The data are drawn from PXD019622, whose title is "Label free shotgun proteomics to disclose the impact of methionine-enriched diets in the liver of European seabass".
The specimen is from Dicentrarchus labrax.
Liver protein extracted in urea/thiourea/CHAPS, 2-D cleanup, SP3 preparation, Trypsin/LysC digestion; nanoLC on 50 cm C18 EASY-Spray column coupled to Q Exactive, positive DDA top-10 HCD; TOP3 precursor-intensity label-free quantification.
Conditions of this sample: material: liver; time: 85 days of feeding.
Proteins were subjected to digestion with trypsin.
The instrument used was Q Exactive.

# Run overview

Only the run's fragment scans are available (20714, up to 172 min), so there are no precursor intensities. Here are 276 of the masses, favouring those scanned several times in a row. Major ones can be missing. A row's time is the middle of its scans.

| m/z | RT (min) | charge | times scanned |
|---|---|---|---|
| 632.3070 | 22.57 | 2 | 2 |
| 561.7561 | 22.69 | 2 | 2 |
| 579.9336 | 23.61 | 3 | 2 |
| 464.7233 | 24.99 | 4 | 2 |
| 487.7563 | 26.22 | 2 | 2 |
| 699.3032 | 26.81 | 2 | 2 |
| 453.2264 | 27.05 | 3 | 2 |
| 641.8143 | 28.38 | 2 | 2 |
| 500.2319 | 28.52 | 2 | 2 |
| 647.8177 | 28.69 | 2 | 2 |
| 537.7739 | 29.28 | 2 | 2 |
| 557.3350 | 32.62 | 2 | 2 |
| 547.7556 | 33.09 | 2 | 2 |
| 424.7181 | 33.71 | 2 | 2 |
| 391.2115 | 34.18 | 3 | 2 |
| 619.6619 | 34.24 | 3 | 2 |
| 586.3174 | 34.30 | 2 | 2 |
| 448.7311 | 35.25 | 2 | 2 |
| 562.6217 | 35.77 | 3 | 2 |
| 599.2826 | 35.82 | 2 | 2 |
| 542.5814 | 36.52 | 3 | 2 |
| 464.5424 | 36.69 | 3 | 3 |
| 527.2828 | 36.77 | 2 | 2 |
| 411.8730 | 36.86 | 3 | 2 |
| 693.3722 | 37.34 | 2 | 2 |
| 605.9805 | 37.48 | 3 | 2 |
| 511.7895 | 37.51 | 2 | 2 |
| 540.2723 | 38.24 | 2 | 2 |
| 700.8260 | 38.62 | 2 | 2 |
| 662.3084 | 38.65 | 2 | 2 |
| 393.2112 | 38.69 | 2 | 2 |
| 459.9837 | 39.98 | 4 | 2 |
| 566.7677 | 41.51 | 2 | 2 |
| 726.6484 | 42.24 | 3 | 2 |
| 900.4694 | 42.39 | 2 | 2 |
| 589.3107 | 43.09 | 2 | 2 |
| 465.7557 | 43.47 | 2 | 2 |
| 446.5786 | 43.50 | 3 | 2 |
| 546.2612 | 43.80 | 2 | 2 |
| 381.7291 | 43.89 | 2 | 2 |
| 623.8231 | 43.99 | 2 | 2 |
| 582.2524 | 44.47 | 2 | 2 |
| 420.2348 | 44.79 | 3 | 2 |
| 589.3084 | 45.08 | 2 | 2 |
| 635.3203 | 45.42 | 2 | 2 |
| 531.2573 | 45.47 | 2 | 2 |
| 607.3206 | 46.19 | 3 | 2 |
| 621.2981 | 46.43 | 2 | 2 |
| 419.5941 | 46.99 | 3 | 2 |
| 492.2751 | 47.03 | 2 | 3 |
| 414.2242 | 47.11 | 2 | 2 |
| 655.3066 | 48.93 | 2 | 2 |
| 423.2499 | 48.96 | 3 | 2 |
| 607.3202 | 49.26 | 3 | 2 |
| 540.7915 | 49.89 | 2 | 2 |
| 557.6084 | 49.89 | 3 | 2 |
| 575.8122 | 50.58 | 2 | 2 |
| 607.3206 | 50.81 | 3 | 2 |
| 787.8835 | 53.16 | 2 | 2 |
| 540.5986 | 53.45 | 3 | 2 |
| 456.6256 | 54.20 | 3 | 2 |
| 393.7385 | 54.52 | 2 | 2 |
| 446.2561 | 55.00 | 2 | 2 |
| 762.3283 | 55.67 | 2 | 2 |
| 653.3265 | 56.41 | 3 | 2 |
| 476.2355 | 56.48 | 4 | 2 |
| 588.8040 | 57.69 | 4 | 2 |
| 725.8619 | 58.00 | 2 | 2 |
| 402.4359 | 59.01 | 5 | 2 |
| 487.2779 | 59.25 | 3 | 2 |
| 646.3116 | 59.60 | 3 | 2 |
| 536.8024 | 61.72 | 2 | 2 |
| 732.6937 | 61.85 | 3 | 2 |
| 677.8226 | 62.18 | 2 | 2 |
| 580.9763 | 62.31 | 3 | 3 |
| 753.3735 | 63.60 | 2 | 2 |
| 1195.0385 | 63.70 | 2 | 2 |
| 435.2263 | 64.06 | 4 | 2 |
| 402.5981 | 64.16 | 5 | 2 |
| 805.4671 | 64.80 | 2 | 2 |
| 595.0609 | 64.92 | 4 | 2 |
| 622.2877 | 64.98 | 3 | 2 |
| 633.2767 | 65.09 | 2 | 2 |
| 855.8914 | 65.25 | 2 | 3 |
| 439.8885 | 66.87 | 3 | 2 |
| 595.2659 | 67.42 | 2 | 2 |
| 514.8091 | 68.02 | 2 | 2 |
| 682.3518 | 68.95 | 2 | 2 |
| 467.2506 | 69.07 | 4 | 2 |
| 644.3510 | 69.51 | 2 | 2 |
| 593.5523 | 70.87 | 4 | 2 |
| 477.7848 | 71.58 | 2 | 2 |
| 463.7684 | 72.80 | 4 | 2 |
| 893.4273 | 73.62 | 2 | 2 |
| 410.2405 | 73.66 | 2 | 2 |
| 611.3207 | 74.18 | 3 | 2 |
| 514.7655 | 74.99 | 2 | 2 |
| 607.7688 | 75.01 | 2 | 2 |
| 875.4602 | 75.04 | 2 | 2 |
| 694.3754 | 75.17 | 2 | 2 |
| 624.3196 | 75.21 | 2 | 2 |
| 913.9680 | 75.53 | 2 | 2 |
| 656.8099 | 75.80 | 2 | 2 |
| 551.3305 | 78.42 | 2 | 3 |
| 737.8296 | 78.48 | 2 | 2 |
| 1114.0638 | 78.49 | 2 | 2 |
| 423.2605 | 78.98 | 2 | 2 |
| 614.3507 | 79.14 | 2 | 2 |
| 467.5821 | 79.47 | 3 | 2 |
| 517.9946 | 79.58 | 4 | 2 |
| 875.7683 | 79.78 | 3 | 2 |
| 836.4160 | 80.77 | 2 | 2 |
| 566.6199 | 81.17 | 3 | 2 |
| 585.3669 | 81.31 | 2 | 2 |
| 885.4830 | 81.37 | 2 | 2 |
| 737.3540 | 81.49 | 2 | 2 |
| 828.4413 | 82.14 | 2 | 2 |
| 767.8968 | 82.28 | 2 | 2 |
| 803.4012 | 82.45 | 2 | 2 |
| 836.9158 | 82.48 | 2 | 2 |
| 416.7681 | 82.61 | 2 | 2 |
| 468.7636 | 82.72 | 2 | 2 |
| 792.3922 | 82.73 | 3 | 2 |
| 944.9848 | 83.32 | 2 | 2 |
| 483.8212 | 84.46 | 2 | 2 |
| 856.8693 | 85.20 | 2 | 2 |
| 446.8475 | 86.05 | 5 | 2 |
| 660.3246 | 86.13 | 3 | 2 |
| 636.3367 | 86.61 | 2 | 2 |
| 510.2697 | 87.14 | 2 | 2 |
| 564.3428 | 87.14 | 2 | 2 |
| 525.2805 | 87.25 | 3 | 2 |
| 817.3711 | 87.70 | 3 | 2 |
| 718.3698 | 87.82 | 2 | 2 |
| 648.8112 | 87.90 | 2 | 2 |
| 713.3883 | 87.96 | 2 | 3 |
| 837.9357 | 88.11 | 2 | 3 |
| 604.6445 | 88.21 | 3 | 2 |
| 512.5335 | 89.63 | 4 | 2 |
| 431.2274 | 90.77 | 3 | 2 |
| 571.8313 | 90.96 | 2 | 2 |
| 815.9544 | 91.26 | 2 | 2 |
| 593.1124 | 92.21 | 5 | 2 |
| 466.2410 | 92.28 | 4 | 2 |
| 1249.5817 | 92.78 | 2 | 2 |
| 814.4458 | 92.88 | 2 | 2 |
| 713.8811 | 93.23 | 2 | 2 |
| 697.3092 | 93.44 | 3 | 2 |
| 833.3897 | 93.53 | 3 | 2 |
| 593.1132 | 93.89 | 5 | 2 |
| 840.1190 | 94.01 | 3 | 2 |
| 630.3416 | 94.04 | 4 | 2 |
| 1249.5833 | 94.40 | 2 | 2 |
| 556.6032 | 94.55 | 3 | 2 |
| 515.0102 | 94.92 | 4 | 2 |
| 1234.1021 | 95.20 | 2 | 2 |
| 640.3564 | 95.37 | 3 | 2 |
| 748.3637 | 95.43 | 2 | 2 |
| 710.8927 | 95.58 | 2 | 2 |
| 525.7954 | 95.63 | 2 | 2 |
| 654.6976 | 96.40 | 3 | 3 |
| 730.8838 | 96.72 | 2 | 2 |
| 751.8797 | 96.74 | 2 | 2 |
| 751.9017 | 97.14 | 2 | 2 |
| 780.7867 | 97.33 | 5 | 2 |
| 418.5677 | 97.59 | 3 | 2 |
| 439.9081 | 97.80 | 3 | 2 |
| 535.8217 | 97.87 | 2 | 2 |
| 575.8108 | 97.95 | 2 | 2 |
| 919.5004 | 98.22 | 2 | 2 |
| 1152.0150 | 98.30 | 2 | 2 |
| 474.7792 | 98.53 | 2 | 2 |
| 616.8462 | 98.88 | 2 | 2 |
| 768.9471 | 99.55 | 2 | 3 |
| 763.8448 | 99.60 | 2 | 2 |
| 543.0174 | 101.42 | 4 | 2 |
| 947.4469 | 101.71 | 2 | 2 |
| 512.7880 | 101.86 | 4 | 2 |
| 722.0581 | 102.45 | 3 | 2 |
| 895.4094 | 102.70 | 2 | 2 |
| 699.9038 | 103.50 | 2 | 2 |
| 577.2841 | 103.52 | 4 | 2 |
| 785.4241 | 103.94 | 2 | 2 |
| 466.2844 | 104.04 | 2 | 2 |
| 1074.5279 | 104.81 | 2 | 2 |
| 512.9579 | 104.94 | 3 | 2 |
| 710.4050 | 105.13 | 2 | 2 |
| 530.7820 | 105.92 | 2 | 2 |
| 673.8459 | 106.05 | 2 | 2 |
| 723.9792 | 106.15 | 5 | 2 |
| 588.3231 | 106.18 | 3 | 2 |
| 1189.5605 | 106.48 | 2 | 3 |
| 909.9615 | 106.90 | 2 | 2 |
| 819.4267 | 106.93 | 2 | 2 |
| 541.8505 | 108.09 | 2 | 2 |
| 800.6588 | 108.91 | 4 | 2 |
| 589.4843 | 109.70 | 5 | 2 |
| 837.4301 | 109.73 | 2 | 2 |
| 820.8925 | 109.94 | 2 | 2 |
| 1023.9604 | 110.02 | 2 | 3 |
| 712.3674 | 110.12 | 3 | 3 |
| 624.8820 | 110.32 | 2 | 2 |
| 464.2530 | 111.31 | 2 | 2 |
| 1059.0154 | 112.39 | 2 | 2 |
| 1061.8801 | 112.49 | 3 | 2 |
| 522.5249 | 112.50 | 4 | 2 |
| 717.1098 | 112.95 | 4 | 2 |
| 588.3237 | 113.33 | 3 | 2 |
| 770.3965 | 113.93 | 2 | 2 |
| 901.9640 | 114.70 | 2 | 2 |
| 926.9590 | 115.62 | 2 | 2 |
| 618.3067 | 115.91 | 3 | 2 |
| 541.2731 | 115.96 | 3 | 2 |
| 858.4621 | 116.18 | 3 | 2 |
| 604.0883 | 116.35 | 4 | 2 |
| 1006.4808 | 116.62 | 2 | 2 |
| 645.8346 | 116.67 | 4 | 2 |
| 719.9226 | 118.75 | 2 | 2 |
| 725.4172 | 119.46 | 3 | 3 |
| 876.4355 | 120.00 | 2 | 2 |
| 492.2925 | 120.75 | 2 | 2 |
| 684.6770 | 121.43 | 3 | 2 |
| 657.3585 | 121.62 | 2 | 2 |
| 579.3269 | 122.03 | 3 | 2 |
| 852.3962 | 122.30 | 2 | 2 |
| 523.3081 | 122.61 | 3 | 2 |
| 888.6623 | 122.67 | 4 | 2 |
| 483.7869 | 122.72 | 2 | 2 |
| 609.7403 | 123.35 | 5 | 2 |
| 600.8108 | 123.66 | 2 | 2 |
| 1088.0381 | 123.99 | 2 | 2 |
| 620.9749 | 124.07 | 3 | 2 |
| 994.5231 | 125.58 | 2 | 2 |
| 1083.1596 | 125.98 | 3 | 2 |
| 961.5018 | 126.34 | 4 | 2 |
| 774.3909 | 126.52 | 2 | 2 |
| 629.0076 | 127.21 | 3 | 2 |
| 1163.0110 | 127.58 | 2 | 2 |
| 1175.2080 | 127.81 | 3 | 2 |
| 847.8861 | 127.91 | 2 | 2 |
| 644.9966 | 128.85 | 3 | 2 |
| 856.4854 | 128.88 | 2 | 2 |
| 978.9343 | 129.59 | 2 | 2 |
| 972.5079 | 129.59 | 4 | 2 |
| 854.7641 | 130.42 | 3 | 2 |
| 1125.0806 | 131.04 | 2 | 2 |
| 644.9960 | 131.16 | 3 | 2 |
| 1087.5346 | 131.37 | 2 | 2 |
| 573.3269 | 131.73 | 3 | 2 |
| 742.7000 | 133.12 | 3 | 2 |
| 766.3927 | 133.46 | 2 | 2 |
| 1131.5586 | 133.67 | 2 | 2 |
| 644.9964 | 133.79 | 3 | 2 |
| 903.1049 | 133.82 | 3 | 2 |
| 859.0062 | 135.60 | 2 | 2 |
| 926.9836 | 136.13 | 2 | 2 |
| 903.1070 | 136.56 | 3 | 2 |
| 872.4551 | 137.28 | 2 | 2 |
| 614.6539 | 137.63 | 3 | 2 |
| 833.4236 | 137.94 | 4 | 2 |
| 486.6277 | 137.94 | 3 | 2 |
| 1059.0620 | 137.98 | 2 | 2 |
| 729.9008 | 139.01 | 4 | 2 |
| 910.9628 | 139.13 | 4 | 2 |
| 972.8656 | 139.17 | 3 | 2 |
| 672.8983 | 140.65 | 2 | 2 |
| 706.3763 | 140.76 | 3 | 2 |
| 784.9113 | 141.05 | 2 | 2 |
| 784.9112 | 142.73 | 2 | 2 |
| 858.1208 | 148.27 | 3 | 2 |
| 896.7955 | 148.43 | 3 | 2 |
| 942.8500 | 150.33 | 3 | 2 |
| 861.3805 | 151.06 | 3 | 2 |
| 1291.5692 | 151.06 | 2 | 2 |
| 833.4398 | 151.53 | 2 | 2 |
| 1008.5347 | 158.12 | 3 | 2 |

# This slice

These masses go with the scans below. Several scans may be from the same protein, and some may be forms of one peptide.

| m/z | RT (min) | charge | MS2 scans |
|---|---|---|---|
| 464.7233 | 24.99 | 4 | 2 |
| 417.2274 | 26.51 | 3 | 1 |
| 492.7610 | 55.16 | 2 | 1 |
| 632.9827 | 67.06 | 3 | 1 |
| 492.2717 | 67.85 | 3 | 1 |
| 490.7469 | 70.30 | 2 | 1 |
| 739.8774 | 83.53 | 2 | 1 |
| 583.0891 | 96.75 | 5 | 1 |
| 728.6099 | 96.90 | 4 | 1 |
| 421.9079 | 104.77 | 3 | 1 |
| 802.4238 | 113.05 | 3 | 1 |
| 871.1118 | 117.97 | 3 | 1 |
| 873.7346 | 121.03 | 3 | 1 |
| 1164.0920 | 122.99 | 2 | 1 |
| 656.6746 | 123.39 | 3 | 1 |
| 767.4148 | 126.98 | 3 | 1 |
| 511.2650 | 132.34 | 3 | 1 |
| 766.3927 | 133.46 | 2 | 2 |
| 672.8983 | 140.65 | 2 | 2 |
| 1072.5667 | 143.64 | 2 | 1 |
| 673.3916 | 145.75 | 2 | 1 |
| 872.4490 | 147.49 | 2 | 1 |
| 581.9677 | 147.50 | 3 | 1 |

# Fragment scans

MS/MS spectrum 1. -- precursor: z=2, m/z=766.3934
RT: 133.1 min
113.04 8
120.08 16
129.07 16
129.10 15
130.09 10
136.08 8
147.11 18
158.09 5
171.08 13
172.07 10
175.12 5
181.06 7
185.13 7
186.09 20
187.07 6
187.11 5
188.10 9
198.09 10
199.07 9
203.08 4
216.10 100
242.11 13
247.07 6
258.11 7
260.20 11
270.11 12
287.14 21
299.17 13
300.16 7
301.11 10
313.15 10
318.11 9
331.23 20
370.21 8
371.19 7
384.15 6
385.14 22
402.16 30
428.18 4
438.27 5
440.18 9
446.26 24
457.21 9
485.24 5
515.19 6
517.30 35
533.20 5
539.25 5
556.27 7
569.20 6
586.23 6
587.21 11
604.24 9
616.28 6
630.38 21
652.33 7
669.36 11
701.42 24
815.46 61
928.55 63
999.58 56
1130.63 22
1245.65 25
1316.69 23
Peak annotations: 129.10: y1-H2O; 130.09: y1-NH3; 147.11: y1; 158.09: internal-NA-CO; 185.13: internal-AL; 186.09: internal-NA; 187.07: internal-AD; 188.10: a2; 198.09: b2-H2O; 199.07: b2-NH3; 203.08: internal-MA; 216.10: b2; 247.07: internal-DM; 258.11: internal-ADA; 260.20: y2; 270.11: b3-NH3; 287.14: b3; 299.17: internal-ALN; 300.16: internal-LAD; 301.11: internal-NAD; 318.11: internal-ADM; 331.23: y3; 370.21: internal-ALNA; 371.19: internal-ALAD; 384.15: b4-H2O; 385.14: b4-NH3; 402.16: b4; 446.26: y4; 515.19: b5-H2O; 517.30: y5; 533.20: b5; 586.23: b6-H2O; 587.21: b6-NH3; 604.24: b6; 630.38: y6; 701.42: y7; 815.46: y8; 928.55: y9; 999.58: y10; 1130.63: y11; 1245.65: y12; 1316.69: y13
First choice: TNADMALNALADALK (99%)
From: Alanine--glyoxylate aminotransferase (A0A8C4EA06)

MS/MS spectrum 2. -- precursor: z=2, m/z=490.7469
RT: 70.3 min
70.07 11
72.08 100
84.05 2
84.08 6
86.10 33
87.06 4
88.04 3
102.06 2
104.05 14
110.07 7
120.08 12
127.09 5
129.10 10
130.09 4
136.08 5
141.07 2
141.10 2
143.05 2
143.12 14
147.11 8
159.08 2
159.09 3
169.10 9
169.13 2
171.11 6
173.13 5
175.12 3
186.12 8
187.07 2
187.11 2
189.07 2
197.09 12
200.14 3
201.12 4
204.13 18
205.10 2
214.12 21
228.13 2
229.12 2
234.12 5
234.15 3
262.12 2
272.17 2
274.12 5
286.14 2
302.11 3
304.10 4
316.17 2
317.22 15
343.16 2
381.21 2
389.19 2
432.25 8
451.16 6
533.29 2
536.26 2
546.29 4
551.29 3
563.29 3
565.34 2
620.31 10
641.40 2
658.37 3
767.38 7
Peak annotations: 72.08: Imm-V; 84.08: Imm-K-NH3; 86.10: Imm-L/I; 87.06: Imm-N; 88.04: Imm-D; 104.05: Imm-M; 120.08: Imm-F; 129.10: y1-H2O; 130.09: y1-NH3; 143.12: internal-IG-CO; 147.11: y1; 171.11: internal-IG; 186.12: a2; 187.11: y2-NH3; 189.07: internal-GM; 197.09: b2-NH3; 201.12: internal-DI-CO; 204.13: y2; 205.10: internal-FG; 214.12: b2; 229.12: internal-DI; 234.12: internal-NF-CO; 262.12: internal-NF; 286.14: internal-DIG; 304.10: internal-GMD; 317.22: y3; 432.25: y4; 451.16: internal-FGMD; 563.29: y5; 620.31: y6; 767.38: y7
First choice: VNFGMDIGK (99%)
From: Pyruvate kinase (pklr, A0A8C4GJQ6)

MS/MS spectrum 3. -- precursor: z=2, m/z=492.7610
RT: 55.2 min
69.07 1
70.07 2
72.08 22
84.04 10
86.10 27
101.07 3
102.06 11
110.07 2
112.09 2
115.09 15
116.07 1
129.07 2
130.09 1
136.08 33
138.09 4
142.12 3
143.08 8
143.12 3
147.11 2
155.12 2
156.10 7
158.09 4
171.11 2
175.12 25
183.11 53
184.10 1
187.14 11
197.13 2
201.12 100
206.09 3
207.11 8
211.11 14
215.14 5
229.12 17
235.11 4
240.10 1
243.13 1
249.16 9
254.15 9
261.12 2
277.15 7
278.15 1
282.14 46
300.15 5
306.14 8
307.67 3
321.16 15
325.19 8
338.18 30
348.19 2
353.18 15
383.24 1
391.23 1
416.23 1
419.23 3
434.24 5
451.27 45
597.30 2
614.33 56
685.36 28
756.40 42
Peak annotations: 72.08: Imm-V; 84.04: Imm-E-H2O; 86.10: Imm-L/I; 102.06: a1; 112.09: Imm-R-NH3; 115.09: internal-AA-CO; 136.08: Imm-Y; 143.08: internal-AA; 143.12: internal-VA-CO; 158.09: y1-NH3; 171.11: internal-VA; 175.12: y1; 201.12: a2; 207.11: internal-AY-CO; 211.11: b2-H2O; 229.12: b2; 235.11: internal-AY; 249.16: internal-YL-CO; 277.15: internal-YL; 282.14: b3-H2O; 300.15: b3; 306.14: internal-AAY; 307.67: y4(2+); 321.16: y2-NH3; 338.18: y2; 348.19: internal-AYL; 353.18: b4-H2O; 419.23: internal-AAYL; 434.24: y3-NH3; 451.27: y3; 597.30: y4-NH3; 614.33: y4; 685.36: y5; 756.40: y6
First choice: EVAAYLYR (99%)
From: Alanine--glyoxylate aminotransferase (A0A8C4EA06)

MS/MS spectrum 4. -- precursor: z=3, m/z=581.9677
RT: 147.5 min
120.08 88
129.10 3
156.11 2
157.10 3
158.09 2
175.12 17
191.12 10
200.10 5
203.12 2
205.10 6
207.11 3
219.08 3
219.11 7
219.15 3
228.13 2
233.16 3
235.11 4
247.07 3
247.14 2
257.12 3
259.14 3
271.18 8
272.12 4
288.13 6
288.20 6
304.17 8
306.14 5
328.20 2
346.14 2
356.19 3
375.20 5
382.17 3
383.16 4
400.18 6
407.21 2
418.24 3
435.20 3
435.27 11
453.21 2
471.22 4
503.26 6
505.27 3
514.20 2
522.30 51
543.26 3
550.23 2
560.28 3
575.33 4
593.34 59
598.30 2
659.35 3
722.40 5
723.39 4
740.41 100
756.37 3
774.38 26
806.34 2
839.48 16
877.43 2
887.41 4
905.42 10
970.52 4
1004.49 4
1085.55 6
Peak annotations: 120.08: Imm-F; 129.10: internal-GV-CO; 157.10: internal-GV; 158.09: y1-NH3; 175.12: y1; 191.12: internal-FA-CO; 200.10: internal-AQ; 205.10: b2; 207.11: internal-SF-CO; 219.08: internal-DM-CO; 219.11: internal-FA; 219.15: internal-VF-CO; 228.13: internal-GVA; 235.11: internal-SF; 247.07: internal-DM; 247.14: internal-VF; 257.12: internal-AQG; 271.18: y2-NH3; 272.12: internal-GVD; 288.13: internal-FAS-H2O; 288.20: y2; 304.17: b3; 306.14: internal-FAS; 346.14: internal-VDM; 356.19: internal-GVAQ; 375.20: b4; 400.18: internal-QGVD; 418.24: y3-NH3; 435.27: y3; 453.21: internal-FASF; 503.26: b5; 505.27: y4-NH3; 522.30: y4; 543.26: b6-NH3; 560.28: b6; 575.33: y5-H2O; 593.34: y5; 659.35: b7; 722.40: y6-H2O; 723.39: y6-NH3; 740.41: y6; 756.37: b8-H2O; 774.38: b8; 839.48: y7; 877.43: a9; 887.41: b9-H2O; 905.42: b9; 970.52: y8; 1004.49: b10; 1085.55: y9
First choice: FGVAQGVDMVFASFIR (99%)
From: Pyruvate kinase (pklr, A0A8C4GJQ6)

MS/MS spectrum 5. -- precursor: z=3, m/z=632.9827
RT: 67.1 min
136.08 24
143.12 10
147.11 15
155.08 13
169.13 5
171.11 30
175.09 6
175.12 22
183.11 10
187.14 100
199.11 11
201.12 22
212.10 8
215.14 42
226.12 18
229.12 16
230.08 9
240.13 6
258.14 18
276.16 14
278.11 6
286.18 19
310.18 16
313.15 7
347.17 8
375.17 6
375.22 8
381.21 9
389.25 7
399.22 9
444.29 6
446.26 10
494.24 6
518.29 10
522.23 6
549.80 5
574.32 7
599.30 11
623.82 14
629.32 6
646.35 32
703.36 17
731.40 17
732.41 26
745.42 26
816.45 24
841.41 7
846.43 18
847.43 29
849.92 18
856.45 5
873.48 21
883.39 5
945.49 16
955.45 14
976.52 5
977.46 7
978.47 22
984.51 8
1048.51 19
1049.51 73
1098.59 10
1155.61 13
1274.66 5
Peak annotations: 136.08: Imm-Y; 147.11: y1; 171.11: a2; 199.11: b2; 212.10: internal-PGG; 258.14: y2-H2O; 276.16: y2; 278.11: internal-GGY; 313.15: b4; 375.17: internal-PGGY; 375.22: y3; 446.26: y4; 522.23: internal-PGGYF; 574.32: y5; 599.30: y16(3+); 629.32: y11-NH3(2+); 703.36: y6; 816.45: y7; 841.41: y15-NH3(2+); 849.92: y15(2+); 945.49: y8; 1274.66: y11
First choice: TPGGYFSNKEIEQAVEK (99%)
From: Alanine--glyoxylate aminotransferase (A0A8C4EA06)

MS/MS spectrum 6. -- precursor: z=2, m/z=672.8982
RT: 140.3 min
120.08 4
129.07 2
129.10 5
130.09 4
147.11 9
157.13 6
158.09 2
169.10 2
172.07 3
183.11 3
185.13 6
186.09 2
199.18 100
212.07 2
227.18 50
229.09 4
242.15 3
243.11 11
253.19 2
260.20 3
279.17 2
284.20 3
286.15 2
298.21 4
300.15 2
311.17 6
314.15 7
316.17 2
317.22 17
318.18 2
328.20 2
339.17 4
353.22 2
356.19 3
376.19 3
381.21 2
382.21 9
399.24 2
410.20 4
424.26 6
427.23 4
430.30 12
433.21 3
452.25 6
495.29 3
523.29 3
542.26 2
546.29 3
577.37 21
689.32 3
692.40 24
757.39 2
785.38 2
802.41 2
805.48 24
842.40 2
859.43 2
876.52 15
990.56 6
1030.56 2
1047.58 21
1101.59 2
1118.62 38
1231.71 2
Peak annotations: 120.08: Imm-F; 129.07: internal-AG; 129.10: y1-H2O; 130.09: y1-NH3; 147.11: y1; 157.13: internal-LA-CO; 158.09: internal-NA-CO; 172.07: internal-GN; 185.13: internal-LA; 186.09: internal-NA; 199.18: a2; 227.18: b2; 242.15: internal-LAG; 243.11: internal-AGN; 260.20: y2; 284.20: internal-LGL; 298.21: b3; 300.15: internal-ALD; 314.15: internal-AGNA; 317.22: y3; 318.18: internal-FLG; 356.19: internal-LAGN; 376.19: internal-LDF; 430.30: y4; 433.21: internal-DFLG; 452.25: b5-NH3; 523.29: b6-NH3; 577.37: y5; 692.40: y6; 805.48: y7; 876.52: y8; 990.56: y9; 1030.56: y10-NH3; 1047.58: y10; 1101.59: y11-NH3; 1118.62: y11; 1231.71: y12
First choice: LLAGNALDFLGLK (99%)
From: 2-amino-3-carboxymuconate-6-semialdehyde decarboxylase (acmsd, A0A8C4F9M6)

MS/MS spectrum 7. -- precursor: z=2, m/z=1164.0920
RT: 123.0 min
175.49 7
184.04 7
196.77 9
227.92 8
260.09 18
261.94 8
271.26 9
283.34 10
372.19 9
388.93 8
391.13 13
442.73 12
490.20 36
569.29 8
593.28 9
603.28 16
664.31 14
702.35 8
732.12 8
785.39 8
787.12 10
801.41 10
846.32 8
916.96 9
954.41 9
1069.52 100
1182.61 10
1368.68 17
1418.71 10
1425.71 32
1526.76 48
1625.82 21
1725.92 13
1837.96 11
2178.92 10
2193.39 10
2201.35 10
Peak annotations: 260.09: b3; 391.13: b4; 490.20: b5; 603.28: b6; 702.35: b7; 801.41: b8; 1069.52: y10; 1182.61: y11; 1368.68: y12; 1425.71: y13; 1526.76: y14; 1625.82: y15; 1837.96: y17
First choice: SGDMVIVVTGWIPGSGHTNIMR (90%)
From: Pyruvate kinase (pklr, A0A8C4GJQ6)

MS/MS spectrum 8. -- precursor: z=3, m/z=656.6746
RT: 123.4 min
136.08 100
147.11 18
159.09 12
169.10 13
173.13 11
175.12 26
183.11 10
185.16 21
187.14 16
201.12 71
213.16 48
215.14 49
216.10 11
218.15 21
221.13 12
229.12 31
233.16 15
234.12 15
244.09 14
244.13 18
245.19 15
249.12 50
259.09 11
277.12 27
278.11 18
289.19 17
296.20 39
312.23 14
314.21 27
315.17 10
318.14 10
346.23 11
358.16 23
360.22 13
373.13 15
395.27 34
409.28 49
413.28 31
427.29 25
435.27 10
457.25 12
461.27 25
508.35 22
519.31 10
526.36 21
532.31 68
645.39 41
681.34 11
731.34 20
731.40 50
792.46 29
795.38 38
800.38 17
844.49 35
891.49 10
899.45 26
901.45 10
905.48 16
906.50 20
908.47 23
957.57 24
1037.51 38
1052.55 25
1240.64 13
Peak annotations: 136.08: Imm-Y; 147.11: y1; 183.11: b2-NH3; 201.12: y2-NH3; 218.15: y2; 244.13: internal-ATA; 289.19: y3; 315.17: b3; 358.16: internal-EEV; 360.22: y4; 373.13: internal-NEE; 461.27: y5; 532.31: y6; 645.39: y7; 792.46: y8; 800.38: b7; 899.45: b8; 906.50: y9; 1052.55: y10-NH3
First choice: AKDINEEVYNFLATAAAK (99%)
From: Aconitate hydratase, mitochondrial (LOC127356333, A0A8C4EGM9)

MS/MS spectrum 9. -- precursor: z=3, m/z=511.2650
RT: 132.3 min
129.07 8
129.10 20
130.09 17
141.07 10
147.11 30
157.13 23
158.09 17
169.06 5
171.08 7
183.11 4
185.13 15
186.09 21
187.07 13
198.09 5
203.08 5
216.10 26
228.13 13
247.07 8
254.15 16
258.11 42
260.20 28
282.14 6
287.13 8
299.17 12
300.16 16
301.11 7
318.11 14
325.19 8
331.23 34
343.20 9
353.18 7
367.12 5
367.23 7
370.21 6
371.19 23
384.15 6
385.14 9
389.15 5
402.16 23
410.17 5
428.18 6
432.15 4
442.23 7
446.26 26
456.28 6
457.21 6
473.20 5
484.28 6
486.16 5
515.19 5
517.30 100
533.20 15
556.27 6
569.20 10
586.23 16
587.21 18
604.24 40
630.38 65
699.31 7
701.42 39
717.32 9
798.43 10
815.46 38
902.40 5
Same neutral mass as scan 1, at another charge. Shared peaks include scan 1's y1, y2, y3, y4, y5, y6, y7 and y8.
Peak annotations: 129.10: y1-H2O; 130.09: y1-NH3; 147.11: y1; 157.13: internal-AL-CO; 158.09: internal-NA-CO; 185.13: internal-AL; 186.09: internal-NA; 187.07: internal-AD; 198.09: b2-H2O; 203.08: internal-MA; 216.10: b2; 228.13: internal-LN; 247.07: internal-DM; 258.11: internal-ADA; 260.20: y2; 287.13: b3; 299.17: internal-ALN; 300.16: internal-LAD; 301.11: internal-NAD; 318.11: internal-ADM; 331.23: y3; 370.21: internal-ALNA; 371.19: internal-ALAD; 384.15: b4-H2O; 385.14: b4-NH3; 389.15: internal-ADMA; 402.16: b4; 432.15: internal-NADM; 446.26: y4; 515.19: b5-H2O; 517.30: y5; 533.20: b5; 586.23: b6-H2O; 587.21: b6-NH3; 604.24: b6; 630.38: y6; 699.31: b7-H2O; 701.42: y7; 717.32: b7; 798.43: y8-NH3; 815.46: y8; 902.40: b9
First choice: TNADMALNALADALK (99%)
From: Alanine--glyoxylate aminotransferase (A0A8C4EA06)

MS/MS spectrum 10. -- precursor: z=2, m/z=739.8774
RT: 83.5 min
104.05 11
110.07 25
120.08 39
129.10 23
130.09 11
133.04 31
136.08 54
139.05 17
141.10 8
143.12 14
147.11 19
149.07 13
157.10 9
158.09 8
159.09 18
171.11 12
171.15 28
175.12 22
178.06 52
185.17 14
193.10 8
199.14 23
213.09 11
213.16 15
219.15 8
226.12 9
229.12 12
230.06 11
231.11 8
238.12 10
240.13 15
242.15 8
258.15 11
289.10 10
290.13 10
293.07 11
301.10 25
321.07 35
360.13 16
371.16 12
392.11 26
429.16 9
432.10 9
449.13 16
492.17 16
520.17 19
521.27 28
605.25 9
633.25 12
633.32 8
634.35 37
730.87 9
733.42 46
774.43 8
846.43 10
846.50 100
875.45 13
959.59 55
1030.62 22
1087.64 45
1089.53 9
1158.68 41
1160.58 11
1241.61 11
Peak annotations: 133.04: a1; 158.09: y1-NH3; 175.12: y1; 185.17: internal-IV-CO; 213.16: internal-IV; 242.15: internal-GAI; 289.10: internal-C[Carbamidomethyl]AG; 290.13: internal-TTS; 293.07: a2; 321.07: b2; 360.13: internal-C[Carbamidomethyl]AGA; 392.11: b3; 449.13: b4; 492.17: a5; 520.17: b5; 521.27: y5; 605.25: a6; 633.25: b6; 634.35: y6; 730.87: p-H2O(2+); 733.42: y7; 846.50: y8; 959.59: y9; 1030.62: y10; 1087.64: y11; 1158.68: y12; 1160.58: b11
First choice: C[Carbamidomethyl]C[Carbamidomethyl]AGAIIVLTTSGR (99%)
From: Pyruvate kinase (pklr, A0A8C4GJQ6)

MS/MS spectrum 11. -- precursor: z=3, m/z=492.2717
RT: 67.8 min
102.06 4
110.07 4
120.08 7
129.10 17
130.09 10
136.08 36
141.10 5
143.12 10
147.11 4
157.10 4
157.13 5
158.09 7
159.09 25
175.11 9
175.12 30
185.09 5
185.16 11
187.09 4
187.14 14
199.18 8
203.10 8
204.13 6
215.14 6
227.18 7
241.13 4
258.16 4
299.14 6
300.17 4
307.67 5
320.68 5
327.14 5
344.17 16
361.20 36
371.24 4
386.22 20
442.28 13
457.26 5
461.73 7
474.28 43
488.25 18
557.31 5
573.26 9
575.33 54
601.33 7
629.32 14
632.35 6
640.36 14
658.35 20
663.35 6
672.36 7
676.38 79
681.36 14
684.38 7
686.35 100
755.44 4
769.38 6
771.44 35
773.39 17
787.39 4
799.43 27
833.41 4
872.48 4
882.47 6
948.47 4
Peak annotations: 102.06: Imm-E; 158.09: y1-NH3; 159.09: Imm-W; 175.11: internal-TT-CO; 175.12: y1; 185.09: internal-TT-H2O; 187.14: a2; 203.10: internal-TT; 215.14: b2; 300.17: internal-LW; 344.17: y2-NH3; 361.20: y2; 371.24: b3; 457.26: y3-NH3; 474.28: y3; 575.33: y4; 601.33: a5; 629.32: b5; 658.35: a6; 672.36: y11-H2O(2+); 676.38: y5; 681.36: y11(2+); 686.35: b6; 771.44: a7; 799.43: b7; 882.47: b8-H2O
First choice: ITREEGITTLWR (99%)
From: Mitochondrial 2-oxoglutarate/malate carrier protein (slc25a11, A0A8P4KBG6)

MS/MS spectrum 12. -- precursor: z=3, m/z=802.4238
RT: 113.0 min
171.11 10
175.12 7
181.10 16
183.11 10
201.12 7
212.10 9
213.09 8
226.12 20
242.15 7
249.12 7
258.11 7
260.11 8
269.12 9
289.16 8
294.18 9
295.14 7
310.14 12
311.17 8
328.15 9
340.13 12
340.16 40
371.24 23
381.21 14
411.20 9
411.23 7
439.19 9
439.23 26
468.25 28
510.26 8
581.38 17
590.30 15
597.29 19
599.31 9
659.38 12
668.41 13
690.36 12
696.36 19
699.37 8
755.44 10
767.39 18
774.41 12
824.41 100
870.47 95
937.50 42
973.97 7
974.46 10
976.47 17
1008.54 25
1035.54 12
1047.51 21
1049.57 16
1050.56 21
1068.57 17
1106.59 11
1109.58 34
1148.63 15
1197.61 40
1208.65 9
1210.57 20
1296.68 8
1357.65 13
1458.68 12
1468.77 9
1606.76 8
Peak annotations: 171.11: internal-IG; 183.11: internal-LS-H2O; 201.12: internal-LS; 213.09: internal-DP; 242.15: internal-AIG; 294.18: y2; 310.14: internal-PTE-H2O; 328.15: internal-PTE; 371.24: b3; 381.21: y3; 468.25: y4; 581.38: b5; 590.30: b11-H2O(2+); 597.29: y5; 599.31: b11(2+); 668.41: b6; 690.36: b13-H2O(2+); 696.36: y6; 699.37: b13(2+); 755.44: b7; 767.39: y7; 824.41: y8; 870.47: b8; 937.50: y9; 1008.54: y10; 1050.56: b10-H2O; 1068.57: b10; 1109.58: y11; 1197.61: b11; 1208.65: y12; 1296.68: b12; 1468.77: b14
First choice: RLTPLSSDPTEVTAIGAVESSFK (99%)
From: Pyruvate kinase (pklr, A0A8C4GJQ6)

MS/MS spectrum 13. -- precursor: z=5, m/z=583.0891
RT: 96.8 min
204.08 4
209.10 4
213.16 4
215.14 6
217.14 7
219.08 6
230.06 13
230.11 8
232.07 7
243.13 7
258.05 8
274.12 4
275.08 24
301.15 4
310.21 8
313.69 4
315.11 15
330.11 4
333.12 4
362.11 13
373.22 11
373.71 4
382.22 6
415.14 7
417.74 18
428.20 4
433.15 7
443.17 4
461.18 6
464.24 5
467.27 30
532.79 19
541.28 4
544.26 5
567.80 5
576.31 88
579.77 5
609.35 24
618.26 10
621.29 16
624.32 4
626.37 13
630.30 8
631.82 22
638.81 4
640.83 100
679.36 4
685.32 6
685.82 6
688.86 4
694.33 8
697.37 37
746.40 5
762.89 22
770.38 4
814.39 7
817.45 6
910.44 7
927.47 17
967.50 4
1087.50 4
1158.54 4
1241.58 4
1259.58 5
Peak annotations: 204.08: internal-C[Carbamidomethyl]A-CO; 209.10: internal-AH; 213.16: internal-VI; 215.14: internal-LE-CO; 219.08: internal-SM; 230.11: internal-TQ; 232.07: internal-C[Carbamidomethyl]A; 243.13: internal-LE; 258.05: b2-NH3; 274.12: internal-IC[Carbamidomethyl]; 275.08: b2; 301.15: internal-ATQ; 310.21: internal-PVI; 313.69: y5(2+); 315.11: internal-C[Carbamidomethyl]AT-H2O; 333.12: internal-C[Carbamidomethyl]AT; 362.11: b3; 373.22: y3; 373.71: y6-NH3(2+); 382.22: y6(2+); 415.14: b4-H2O; 417.74: y7(2+); 433.15: b4; 461.18: internal-C[Carbamidomethyl]ATQ; 464.24: b9(2+); 467.27: y8(2+); 532.79: y9(2+); 541.28: internal-PVIC[Carbamidomethyl]A; 544.26: b10(2+); 567.80: y10-NH3(2+); 576.31: y10(2+); 579.77: b11(2+); 609.35: y5-NH3; 618.26: b6; 621.29: b12-H2O(2+); 626.37: y5; 630.30: b12(2+); 631.82: y11-H2O(2+); 640.83: y11(2+); 685.32: b13-H2O(2+); 685.82: b13-NH3(2+); 688.86: y12-NH3(2+); 694.33: b13(2+); 697.37: y12(2+); 746.40: y6-NH3; 762.89: y13(2+); 814.39: b8; 817.45: y7-NH3; 910.44: b9-NH3; 927.47: b9; 1087.50: b10; 1158.54: b11; 1241.58: b12-H2O; 1259.58: b12
First choice: C[Carbamidomethyl]NSAGKPVIC[Carbamidomethyl]ATQMLESMVAHPRPTR (99%)
From: Pyruvate kinase (pklr, A0A8C4GJQ6)

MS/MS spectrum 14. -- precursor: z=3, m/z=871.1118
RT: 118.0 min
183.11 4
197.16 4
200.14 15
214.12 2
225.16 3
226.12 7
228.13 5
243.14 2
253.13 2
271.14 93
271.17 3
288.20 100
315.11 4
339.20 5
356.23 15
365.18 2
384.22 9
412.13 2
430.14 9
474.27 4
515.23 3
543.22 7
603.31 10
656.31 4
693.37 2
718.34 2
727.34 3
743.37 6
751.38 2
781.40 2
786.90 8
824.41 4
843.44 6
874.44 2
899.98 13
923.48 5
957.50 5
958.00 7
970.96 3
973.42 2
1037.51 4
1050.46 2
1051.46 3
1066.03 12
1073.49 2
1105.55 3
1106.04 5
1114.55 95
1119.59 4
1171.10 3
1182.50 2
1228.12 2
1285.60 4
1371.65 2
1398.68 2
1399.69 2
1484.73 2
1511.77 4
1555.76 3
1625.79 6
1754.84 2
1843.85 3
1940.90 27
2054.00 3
Peak annotations: 200.14: internal-NL-CO; 214.12: internal-VN; 228.13: internal-NL; 243.14: a3; 253.13: b3-H2O; 271.14: b3; 271.17: y2-NH3; 288.20: y2; 315.11: internal-PGC[Carbamidomethyl]; 356.23: a4; 384.22: b4; 430.14: internal-PGC[Carbamidomethyl]D; 474.27: y4; 543.22: internal-PGC[Carbamidomethyl]DL; 603.31: y5; 656.31: internal-PGC[Carbamidomethyl]DLI; 718.34: y6; 751.38: y13(2+); 786.90: y14(2+); 843.44: y15(2+); 874.44: y7; 899.98: y16(2+); 957.50: y17(2+); 958.00: y17(2+) iso1; 1037.51: y18(2+); 1066.03: y19(2+); 1073.49: y9-NH3; 1105.55: y20-H2O(2+); 1106.04: y20-NH3(2+); 1114.55: y20(2+); 1171.10: y21(2+); 1228.12: y22(2+); 1371.65: y12-NH3; 1484.73: y13-NH3; 1555.76: y14-NH3
First choice: GVNLPGC[Carbamidomethyl]DLIALQAVSERDEADLR (99%)
From: Pyruvate kinase (pklr, A0A8C4GJQ6)

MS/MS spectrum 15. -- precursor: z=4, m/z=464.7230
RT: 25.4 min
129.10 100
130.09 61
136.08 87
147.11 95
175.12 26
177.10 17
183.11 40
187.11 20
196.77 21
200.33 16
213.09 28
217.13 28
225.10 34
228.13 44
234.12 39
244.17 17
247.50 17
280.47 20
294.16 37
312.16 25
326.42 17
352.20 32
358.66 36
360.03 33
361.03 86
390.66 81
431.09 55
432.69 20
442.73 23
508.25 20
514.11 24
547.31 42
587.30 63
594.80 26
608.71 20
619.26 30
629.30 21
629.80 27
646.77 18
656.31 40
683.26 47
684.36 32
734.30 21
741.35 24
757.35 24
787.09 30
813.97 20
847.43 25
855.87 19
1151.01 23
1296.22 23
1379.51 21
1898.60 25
Peak annotations: 129.10: y1-H2O; 130.09: y1-NH3; 136.08: Imm-Y; 147.11: y1; 228.13: b2; 547.31: y5; 629.30: y11(2+); 629.80: y11(2+) iso1; 646.77: b11-NH3(2+); 656.31: b6; 684.36: y6; 741.35: y13(2+); 847.43: y7
First choice: LNFSHGSHEYHGETIK (99%)
From: Pyruvate kinase (pklr, A0A8C4GJQ6)

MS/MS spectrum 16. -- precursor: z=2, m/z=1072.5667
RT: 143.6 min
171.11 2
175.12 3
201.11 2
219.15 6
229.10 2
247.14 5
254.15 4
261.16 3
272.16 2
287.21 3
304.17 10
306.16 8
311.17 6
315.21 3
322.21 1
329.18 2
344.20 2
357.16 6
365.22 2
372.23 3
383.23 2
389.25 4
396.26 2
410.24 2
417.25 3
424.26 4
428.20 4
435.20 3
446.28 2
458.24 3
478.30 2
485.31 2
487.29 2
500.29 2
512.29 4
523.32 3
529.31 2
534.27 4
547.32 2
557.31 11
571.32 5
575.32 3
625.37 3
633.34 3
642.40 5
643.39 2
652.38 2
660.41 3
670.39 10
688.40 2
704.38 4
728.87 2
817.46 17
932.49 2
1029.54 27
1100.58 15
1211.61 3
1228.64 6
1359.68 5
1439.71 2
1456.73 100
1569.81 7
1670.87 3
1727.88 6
Peak annotations: 171.11: internal-GL; 175.12: y1; 201.11: internal-PM-CO; 219.15: a2; 229.10: internal-PM; 247.14: b2; 254.15: internal-LGT-H2O; 272.16: internal-LGT; 304.17: b3; 306.16: y2; 329.18: internal-GLGT; 357.16: internal-PMQ; 389.25: a4; 417.25: b4; 428.20: internal-PMQA; 435.20: y3; 534.27: y4; 547.32: a6; 557.31: b6-H2O; 575.32: b6; 633.34: y5; 660.41: a7; 670.39: b7-H2O; 688.40: b7; 704.38: y6; 728.87: y13(2+); 817.46: y7; 932.49: y8; 1029.54: y9; 1100.58: y10; 1211.61: y11-NH3; 1228.64: y11; 1359.68: y12; 1439.71: y13-NH3; 1456.73: y13; 1569.81: y14; 1670.87: y15; 1727.88: y16
First choice: FVGLGTLPMQAPDLAVVEMR (99%)
From: 2-amino-3-carboxymuconate-6-semialdehyde decarboxylase (acmsd, A0A8C4F9M6)

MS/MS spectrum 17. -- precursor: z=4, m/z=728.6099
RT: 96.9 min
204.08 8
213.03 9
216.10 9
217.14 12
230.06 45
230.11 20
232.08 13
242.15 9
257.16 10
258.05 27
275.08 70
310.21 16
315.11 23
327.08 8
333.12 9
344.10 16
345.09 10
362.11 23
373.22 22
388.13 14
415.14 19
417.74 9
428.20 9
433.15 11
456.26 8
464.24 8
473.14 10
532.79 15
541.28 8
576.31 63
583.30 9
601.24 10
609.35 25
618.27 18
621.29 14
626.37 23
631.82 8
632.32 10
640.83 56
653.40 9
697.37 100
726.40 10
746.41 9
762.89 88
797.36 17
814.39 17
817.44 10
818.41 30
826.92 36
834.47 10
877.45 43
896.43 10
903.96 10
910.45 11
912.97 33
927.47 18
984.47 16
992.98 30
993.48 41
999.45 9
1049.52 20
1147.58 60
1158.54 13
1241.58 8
The same neutral mass as scan 13, in a different charge state and at about the same time. Shared peaks include scan 13's y3, y5, y7(2+), y9(2+), y10(2+), y11(2+), y12(2+) and y13(2+).
Peak annotations: 204.08: internal-C[Carbamidomethyl]A-CO; 216.10: internal-SAG; 230.11: internal-TQ; 232.08: internal-C[Carbamidomethyl]A; 257.16: internal-AGK; 258.05: b2-NH3; 275.08: b2; 310.21: internal-PVI; 315.11: internal-C[Carbamidomethyl]AT-H2O; 333.12: internal-C[Carbamidomethyl]AT; 344.10: b3-H2O; 345.09: b3-NH3; 362.11: b3; 373.22: y3; 415.14: b4-H2O; 417.74: y7(2+); 433.15: b4; 464.24: b9(2+); 473.14: b5-NH3; 532.79: y9(2+); 541.28: internal-PVIC[Carbamidomethyl]A; 576.31: y10(2+); 601.24: b6-NH3; 609.35: y5-NH3; 618.27: b6; 621.29: b12-H2O(2+); 626.37: y5; 631.82: y11-H2O(2+); 632.32: y11-NH3(2+); 640.83: y11(2+); 697.37: y12(2+); 746.41: y6-NH3; 762.89: y13(2+); 797.36: b8-NH3; 814.39: b8; 817.44: y7-NH3; 818.41: y14-NH3(2+); 826.92: y14(2+); 834.47: y7; 877.45: y15(2+); 903.96: y16-H2O(2+); 910.45: b9-NH3; 912.97: y16(2+); 927.47: b9; 984.47: y17-NH3(2+); 992.98: y17(2+); 993.48: y17(2+) iso1; 1049.52: y18(2+); 1147.58: y20(2+); 1158.54: b11; 1241.58: b12-H2O
First choice: C[Carbamidomethyl]NSAGKPVIC[Carbamidomethyl]ATQMLESMVAHPRPTR (99%)
From: Pyruvate kinase (pklr, A0A8C4GJQ6)

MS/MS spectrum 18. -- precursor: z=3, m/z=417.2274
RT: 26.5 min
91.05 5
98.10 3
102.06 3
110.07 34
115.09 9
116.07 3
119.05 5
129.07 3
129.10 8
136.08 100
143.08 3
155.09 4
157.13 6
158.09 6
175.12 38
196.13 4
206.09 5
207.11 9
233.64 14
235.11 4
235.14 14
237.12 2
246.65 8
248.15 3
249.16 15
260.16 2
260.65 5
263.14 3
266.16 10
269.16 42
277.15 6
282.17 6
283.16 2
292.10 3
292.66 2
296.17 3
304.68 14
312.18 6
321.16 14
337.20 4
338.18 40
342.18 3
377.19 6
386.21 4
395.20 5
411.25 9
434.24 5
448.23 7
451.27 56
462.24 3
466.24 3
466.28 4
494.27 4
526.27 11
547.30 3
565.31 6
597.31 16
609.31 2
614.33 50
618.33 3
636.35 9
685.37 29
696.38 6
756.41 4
Against scan 3, the neutral mass is about 265.15 Da heavier. Recurring here: scan 3's y1, y2, y3, y4, y5 and y6. Moved by the same mass: that scan's b2 to 494.27 (b4 here), b3 to 565.31 (b5 here).
Peak annotations: 102.06: Imm-E; 110.07: Imm-H; 115.09: internal-AA-CO; 136.08: Imm-Y; 143.08: internal-AA; 158.09: y1-NH3; 175.12: y1; 207.11: internal-AY-CO; 235.11: internal-AY; 248.15: b2-H2O; 249.16: internal-YL-CO; 266.16: b2; 277.15: internal-YL; 283.16: b5(2+); 321.16: y2-NH3; 338.18: y2; 377.19: b3-H2O; 395.20: b3; 434.24: y3-NH3; 451.27: y3; 466.28: a4; 494.27: b4; 547.30: b5-H2O; 565.31: b5; 614.33: y4; 618.33: b6-H2O; 636.35: b6; 685.37: y5; 756.41: y6
First choice: HKEVAAYLYR (99%)
From: Alanine--glyoxylate aminotransferase (A0A8C4EA06)
Likely co-fragmented peptide: YVGSM[Oxidation]VADVHR (3+), giving 263.14: b2; 312.18: y2; 411.25: y3; 526.27: y4; 597.31: y5; 696.38: y6

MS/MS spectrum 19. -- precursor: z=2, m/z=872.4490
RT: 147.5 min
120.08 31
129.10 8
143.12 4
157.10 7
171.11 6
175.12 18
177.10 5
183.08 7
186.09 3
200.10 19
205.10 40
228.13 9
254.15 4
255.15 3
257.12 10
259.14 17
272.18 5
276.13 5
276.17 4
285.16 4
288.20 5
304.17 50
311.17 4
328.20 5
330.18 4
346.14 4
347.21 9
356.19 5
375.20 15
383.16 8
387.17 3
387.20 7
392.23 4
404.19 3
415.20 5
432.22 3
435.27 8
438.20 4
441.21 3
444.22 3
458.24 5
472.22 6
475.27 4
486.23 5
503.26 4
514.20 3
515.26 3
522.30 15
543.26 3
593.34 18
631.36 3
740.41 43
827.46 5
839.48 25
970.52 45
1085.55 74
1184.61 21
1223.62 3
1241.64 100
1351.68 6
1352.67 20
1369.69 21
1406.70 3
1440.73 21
Same neutral mass as scan 4, at another charge and at about the same time. Shared peaks include that scan's y2, y3, y4, y5, y6, y7, y8 and y9.
Peak annotations: 120.08: Imm-F; 129.10: internal-GV-CO; 143.12: internal-VA-CO; 157.10: internal-GV; 171.11: internal-VA; 175.12: y1; 177.10: a2; 186.09: internal-QG; 200.10: internal-AQ; 205.10: b2; 228.13: internal-GVA; 257.12: internal-AQG; 276.17: a3; 285.16: internal-QGV; 288.20: y2; 304.17: b3; 346.14: internal-VDM; 347.21: a4; 356.19: internal-GVAQ; 375.20: b4; 435.27: y3; 475.27: a5; 486.23: b5-NH3; 503.26: b5; 522.30: y4; 543.26: b6-NH3; 593.34: y5; 740.41: y6; 839.48: y7; 970.52: y8; 1085.55: y9; 1184.61: y10; 1223.62: y11-H2O; 1241.64: y11; 1351.68: y12-H2O; 1352.67: y12-NH3; 1369.69: y12; 1440.73: y13
First choice: FGVAQGVDMVFASFIR (99%)
From: Pyruvate kinase (pklr, A0A8C4GJQ6)

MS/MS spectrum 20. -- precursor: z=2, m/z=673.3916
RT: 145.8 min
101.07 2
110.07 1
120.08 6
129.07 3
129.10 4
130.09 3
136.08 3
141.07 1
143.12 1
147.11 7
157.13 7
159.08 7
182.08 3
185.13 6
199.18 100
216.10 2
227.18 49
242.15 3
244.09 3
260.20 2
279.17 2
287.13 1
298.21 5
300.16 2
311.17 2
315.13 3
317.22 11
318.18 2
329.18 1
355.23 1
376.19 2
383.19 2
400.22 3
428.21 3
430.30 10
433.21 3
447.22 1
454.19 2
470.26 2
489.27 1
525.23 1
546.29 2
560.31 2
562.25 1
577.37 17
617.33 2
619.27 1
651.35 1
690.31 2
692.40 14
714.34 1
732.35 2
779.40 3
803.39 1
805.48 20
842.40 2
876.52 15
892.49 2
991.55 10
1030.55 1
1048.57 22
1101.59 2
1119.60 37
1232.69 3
Against scan 6, this peptide measures about 0.99 Da heavier. Shared peaks include that scan's y1, y2, y3, y4, y5, y6, y7 and y8. Moved by the same mass: that scan's y9 to 991.55, y10 to 1048.57, y11 to 1119.60, y12 to 1232.69.
Peak annotations: 101.07: internal-AG-CO; 120.08: Imm-F; 129.07: internal-AG; 129.10: y1-H2O; 130.09: y1-NH3; 147.11: y1; 157.13: internal-LA-CO; 185.13: internal-LA; 199.18: a2; 227.18: b2; 242.15: internal-LAG; 244.09: internal-AGN[Deamidated]; 260.20: y2; 298.21: b3; 300.16: internal-N[Deamidated]AL; 315.13: internal-AGN[Deamidated]A; 317.22: y3; 318.18: internal-FLG; 355.23: b4; 376.19: internal-LDF; 430.30: y4; 433.21: internal-DFLG; 447.22: internal-ALDF; 470.26: b5; 577.37: y5; 692.40: y6; 805.48: y7; 876.52: y8; 991.55: y9; 1030.55: y10-H2O; 1048.57: y10; 1101.59: y11-H2O; 1119.60: y11; 1232.69: y12
First choice: LLAGN[Deamidated]ALDFLGLK (99%)
From: 2-amino-3-carboxymuconate-6-semialdehyde decarboxylase (acmsd, A0A8C4F9M6)

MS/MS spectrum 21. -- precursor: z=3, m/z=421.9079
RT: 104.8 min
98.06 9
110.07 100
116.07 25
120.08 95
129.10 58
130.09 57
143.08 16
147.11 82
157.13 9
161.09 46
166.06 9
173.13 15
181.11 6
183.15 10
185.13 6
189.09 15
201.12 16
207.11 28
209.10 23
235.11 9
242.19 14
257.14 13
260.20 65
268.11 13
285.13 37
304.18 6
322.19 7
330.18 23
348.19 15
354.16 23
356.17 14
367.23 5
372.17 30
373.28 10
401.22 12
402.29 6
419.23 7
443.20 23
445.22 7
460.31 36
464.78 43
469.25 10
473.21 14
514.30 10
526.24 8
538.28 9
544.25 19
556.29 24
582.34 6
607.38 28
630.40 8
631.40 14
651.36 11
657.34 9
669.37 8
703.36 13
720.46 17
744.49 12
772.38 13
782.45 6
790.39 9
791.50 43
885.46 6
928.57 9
Peak annotations: 110.07: Imm-H; 120.08: Imm-F; 129.10: y1-H2O; 130.09: y1-NH3; 147.11: y1; 157.13: internal-AL-CO; 161.09: a2; 173.13: internal-SI-CO; 181.11: internal-HA-CO; 185.13: internal-AL; 189.09: b2; 201.12: internal-SI; 207.11: internal-SF-CO; 209.10: internal-HA; 235.11: internal-SF; 242.19: y2-H2O; 257.14: internal-FH-CO; 260.20: y2; 285.13: internal-FH; 322.19: internal-HAL; 330.18: internal-LFS-H2O; 348.19: internal-LFS; 354.16: internal-SFH-H2O; 356.17: internal-FHA; 372.17: internal-SFH; 373.28: y3; 419.23: internal-ALFS; 443.20: internal-SFHA; 445.22: a4; 460.31: y4; 464.78: y8(2+); 469.25: internal-FHAL; 473.21: b4; 526.24: b5-H2O; 544.25: b5; 607.38: y5; 657.34: b6; 720.46: y6; 791.50: y7; 928.57: y8
First choice: TSFHALFSILK (99%)
From: Mitochondrial 2-oxoglutarate/malate carrier protein (slc25a11, A0A8P4KBG6)

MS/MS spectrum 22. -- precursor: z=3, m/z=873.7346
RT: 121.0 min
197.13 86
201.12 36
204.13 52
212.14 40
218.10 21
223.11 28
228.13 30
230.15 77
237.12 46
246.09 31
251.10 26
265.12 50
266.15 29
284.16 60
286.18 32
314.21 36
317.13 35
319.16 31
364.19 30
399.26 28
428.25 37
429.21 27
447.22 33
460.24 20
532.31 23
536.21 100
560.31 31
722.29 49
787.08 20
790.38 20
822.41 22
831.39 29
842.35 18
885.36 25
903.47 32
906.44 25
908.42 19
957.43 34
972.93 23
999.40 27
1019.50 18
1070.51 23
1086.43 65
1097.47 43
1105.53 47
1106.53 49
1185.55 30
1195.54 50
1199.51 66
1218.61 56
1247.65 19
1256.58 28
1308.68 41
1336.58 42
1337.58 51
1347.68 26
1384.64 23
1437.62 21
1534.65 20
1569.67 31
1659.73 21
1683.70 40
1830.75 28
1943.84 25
Peak annotations: 204.13: y2; 212.14: b2-H2O; 230.15: b2; 266.15: internal-PVS-H2O; 284.16: internal-PVS; 319.16: y3; 364.19: internal-SYL; 447.22: internal-PVSY; 536.21: y5; 560.31: internal-PVSYL; 722.29: y6; 842.35: y14(2+); 885.36: y7; 999.40: y8; 1086.43: y9; 1097.47: y18(2+); 1195.54: y20(2+); 1199.51: y10; 1336.58: y11; 1337.58: y11 iso1; 1437.62: y12; 1683.70: y14; 1830.75: y15; 1943.84: y16
First choice: TKPVSYLFDMTHLSNYWGC[Carbamidomethyl]DGK (99%)
From: Alanine--glyoxylate aminotransferase (A0A8C4EA06)

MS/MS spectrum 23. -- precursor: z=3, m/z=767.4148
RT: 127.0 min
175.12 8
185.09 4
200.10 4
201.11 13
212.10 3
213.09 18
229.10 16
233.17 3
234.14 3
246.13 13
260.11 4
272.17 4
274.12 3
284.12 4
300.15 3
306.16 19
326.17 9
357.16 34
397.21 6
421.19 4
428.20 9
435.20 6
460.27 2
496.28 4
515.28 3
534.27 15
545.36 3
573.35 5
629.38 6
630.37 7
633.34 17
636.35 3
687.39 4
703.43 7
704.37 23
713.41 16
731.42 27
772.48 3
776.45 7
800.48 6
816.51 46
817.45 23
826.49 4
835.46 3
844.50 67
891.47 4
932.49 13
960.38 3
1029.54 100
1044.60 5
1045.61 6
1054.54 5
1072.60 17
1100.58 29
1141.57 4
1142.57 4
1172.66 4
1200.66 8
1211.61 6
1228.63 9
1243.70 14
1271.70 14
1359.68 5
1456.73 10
Compared with scan 16, this peptide measures about 156.10 Da heavier. The peaks in common include scan 16's y5, y6, y8, y9, y10, y11, y12 and y13. Shifted by that mass: that scan's b3 to 460.27 (b4 here), b4 to 573.35 (b5 here), b6 to 731.42 (b7 here), b7 to 844.50 (b8 here).
Peak annotations: 175.12: y1; 185.09: internal-PD-CO; 200.10: internal-QA; 201.11: internal-PM-CO; 213.09: internal-PD; 229.10: internal-PM; 260.11: internal-MQ; 284.12: internal-APD; 300.15: internal-DLA; 306.16: y2; 326.17: internal-PDL; 357.16: internal-PMQ; 397.21: internal-APDL; 428.20: internal-PMQA; 435.20: y3; 460.27: b4; 496.28: internal-PDLAV; 515.28: y9(2+); 534.27: y4; 545.36: a5; 573.35: b5; 630.37: b6; 633.34: y5; 636.35: b12(2+); 703.43: a7; 704.37: y6; 713.41: b7-H2O; 731.42: b7; 816.51: a8; 826.49: b8-H2O; 844.50: b8; 932.49: y8; 1029.54: y9; 1044.60: a10; 1072.60: b10; 1100.58: y10; 1172.66: a11; 1200.66: b11; 1211.61: y11-NH3; 1228.63: y11; 1243.70: a12; 1271.70: b12; 1359.68: y12; 1456.73: y13
First choice: RFVGLGTLPMQAPDLAVVEMR (99%)
From: 2-amino-3-carboxymuconate-6-semialdehyde decarboxylase (acmsd, A0A8C4F9M6)

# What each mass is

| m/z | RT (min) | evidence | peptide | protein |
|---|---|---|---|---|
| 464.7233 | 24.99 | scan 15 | LNFSHGSHEYHGETIK | pklr |
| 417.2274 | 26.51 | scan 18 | HKEVAAYLYR | Alanine--glyoxylate aminotransferase (A0A8C4EA06) |
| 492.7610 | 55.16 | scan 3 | EVAAYLYR | Alanine--glyoxylate aminotransferase (A0A8C4EA06) |
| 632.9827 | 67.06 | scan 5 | TPGGYFSNKEIEQAVEK | Alanine--glyoxylate aminotransferase (A0A8C4EA06) |
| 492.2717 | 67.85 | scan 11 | ITREEGITTLWR | slc25a11 |
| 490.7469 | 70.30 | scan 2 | VNFGMDIGK | pklr |
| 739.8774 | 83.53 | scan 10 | C[Carbamidomethyl]C[Carbamidomethyl]AGAIIVLTTSGR | pklr |
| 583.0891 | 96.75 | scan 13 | C[Carbamidomethyl]NSAGKPVIC[Carbamidomethyl]ATQMLESMVAHPRPTR | pklr |
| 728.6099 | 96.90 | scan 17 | C[Carbamidomethyl]NSAGKPVIC[Carbamidomethyl]ATQMLESMVAHPRPTR | pklr |
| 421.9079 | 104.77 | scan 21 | TSFHALFSILK | slc25a11 |
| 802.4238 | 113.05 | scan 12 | RLTPLSSDPTEVTAIGAVESSFK | pklr |
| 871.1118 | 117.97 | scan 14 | GVNLPGC[Carbamidomethyl]DLIALQAVSERDEADLR | pklr |
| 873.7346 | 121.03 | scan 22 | TKPVSYLFDMTHLSNYWGC[Carbamidomethyl]DGK | Alanine--glyoxylate aminotransferase (A0A8C4EA06) |
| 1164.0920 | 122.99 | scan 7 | SGDMVIVVTGWIPGSGHTNIMR | pklr |
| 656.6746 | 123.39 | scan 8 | AKDINEEVYNFLATAAAK | Aconitate hydratase, mitochondrial (A0A8C4EGM9) |
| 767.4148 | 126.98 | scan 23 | RFVGLGTLPMQAPDLAVVEMR | acmsd |
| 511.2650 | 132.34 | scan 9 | TNADMALNALADALK | Alanine--glyoxylate aminotransferase (A0A8C4EA06) |
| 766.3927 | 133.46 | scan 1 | TNADMALNALADALK | Alanine--glyoxylate aminotransferase (A0A8C4EA06) |
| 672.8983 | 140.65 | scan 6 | LLAGNALDFLGLK | acmsd |
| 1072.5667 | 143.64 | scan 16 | FVGLGTLPMQAPDLAVVEMR | acmsd |
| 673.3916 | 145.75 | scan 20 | LLAGN[Deamidated]ALDFLGLK | acmsd |
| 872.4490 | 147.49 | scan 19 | FGVAQGVDMVFASFIR | pklr |
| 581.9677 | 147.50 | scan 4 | FGVAQGVDMVFASFIR | pklr |

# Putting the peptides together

- Scans 1, 3, 5, 9, 18 and 22: 5 peptides of Alanine--glyoxylate aminotransferase (A0A8C4EA06). These scans cover residues 166-182, 272-293, 329-338 and 409-423 of its 430 residues.
- Scans 2, 4, 7, 10, 12, 13, 14, 15, 17 and 19: 8 peptides of Pyruvate kinase (pklr, A0A8C4GJQ6). These scans cover residues 119-134, 253-292, 363-388, 446-482, 536-544 and 551-572 of its 577 residues.
- Scans 6, 16, 20 and 23: 3 peptides of 2-amino-3-carboxymuconate-6-semialdehyde decarboxylase (acmsd, A0A8C4F9M6). These scans cover residues 110-130 and 319-331 of its 336 residues.
- Scans 11 and 21: 2 peptides of Mitochondrial 2-oxoglutarate/malate carrier protein (slc25a11, A0A8P4KBG6). These scans cover residues 62-72 and 170-181 of its 313 residues.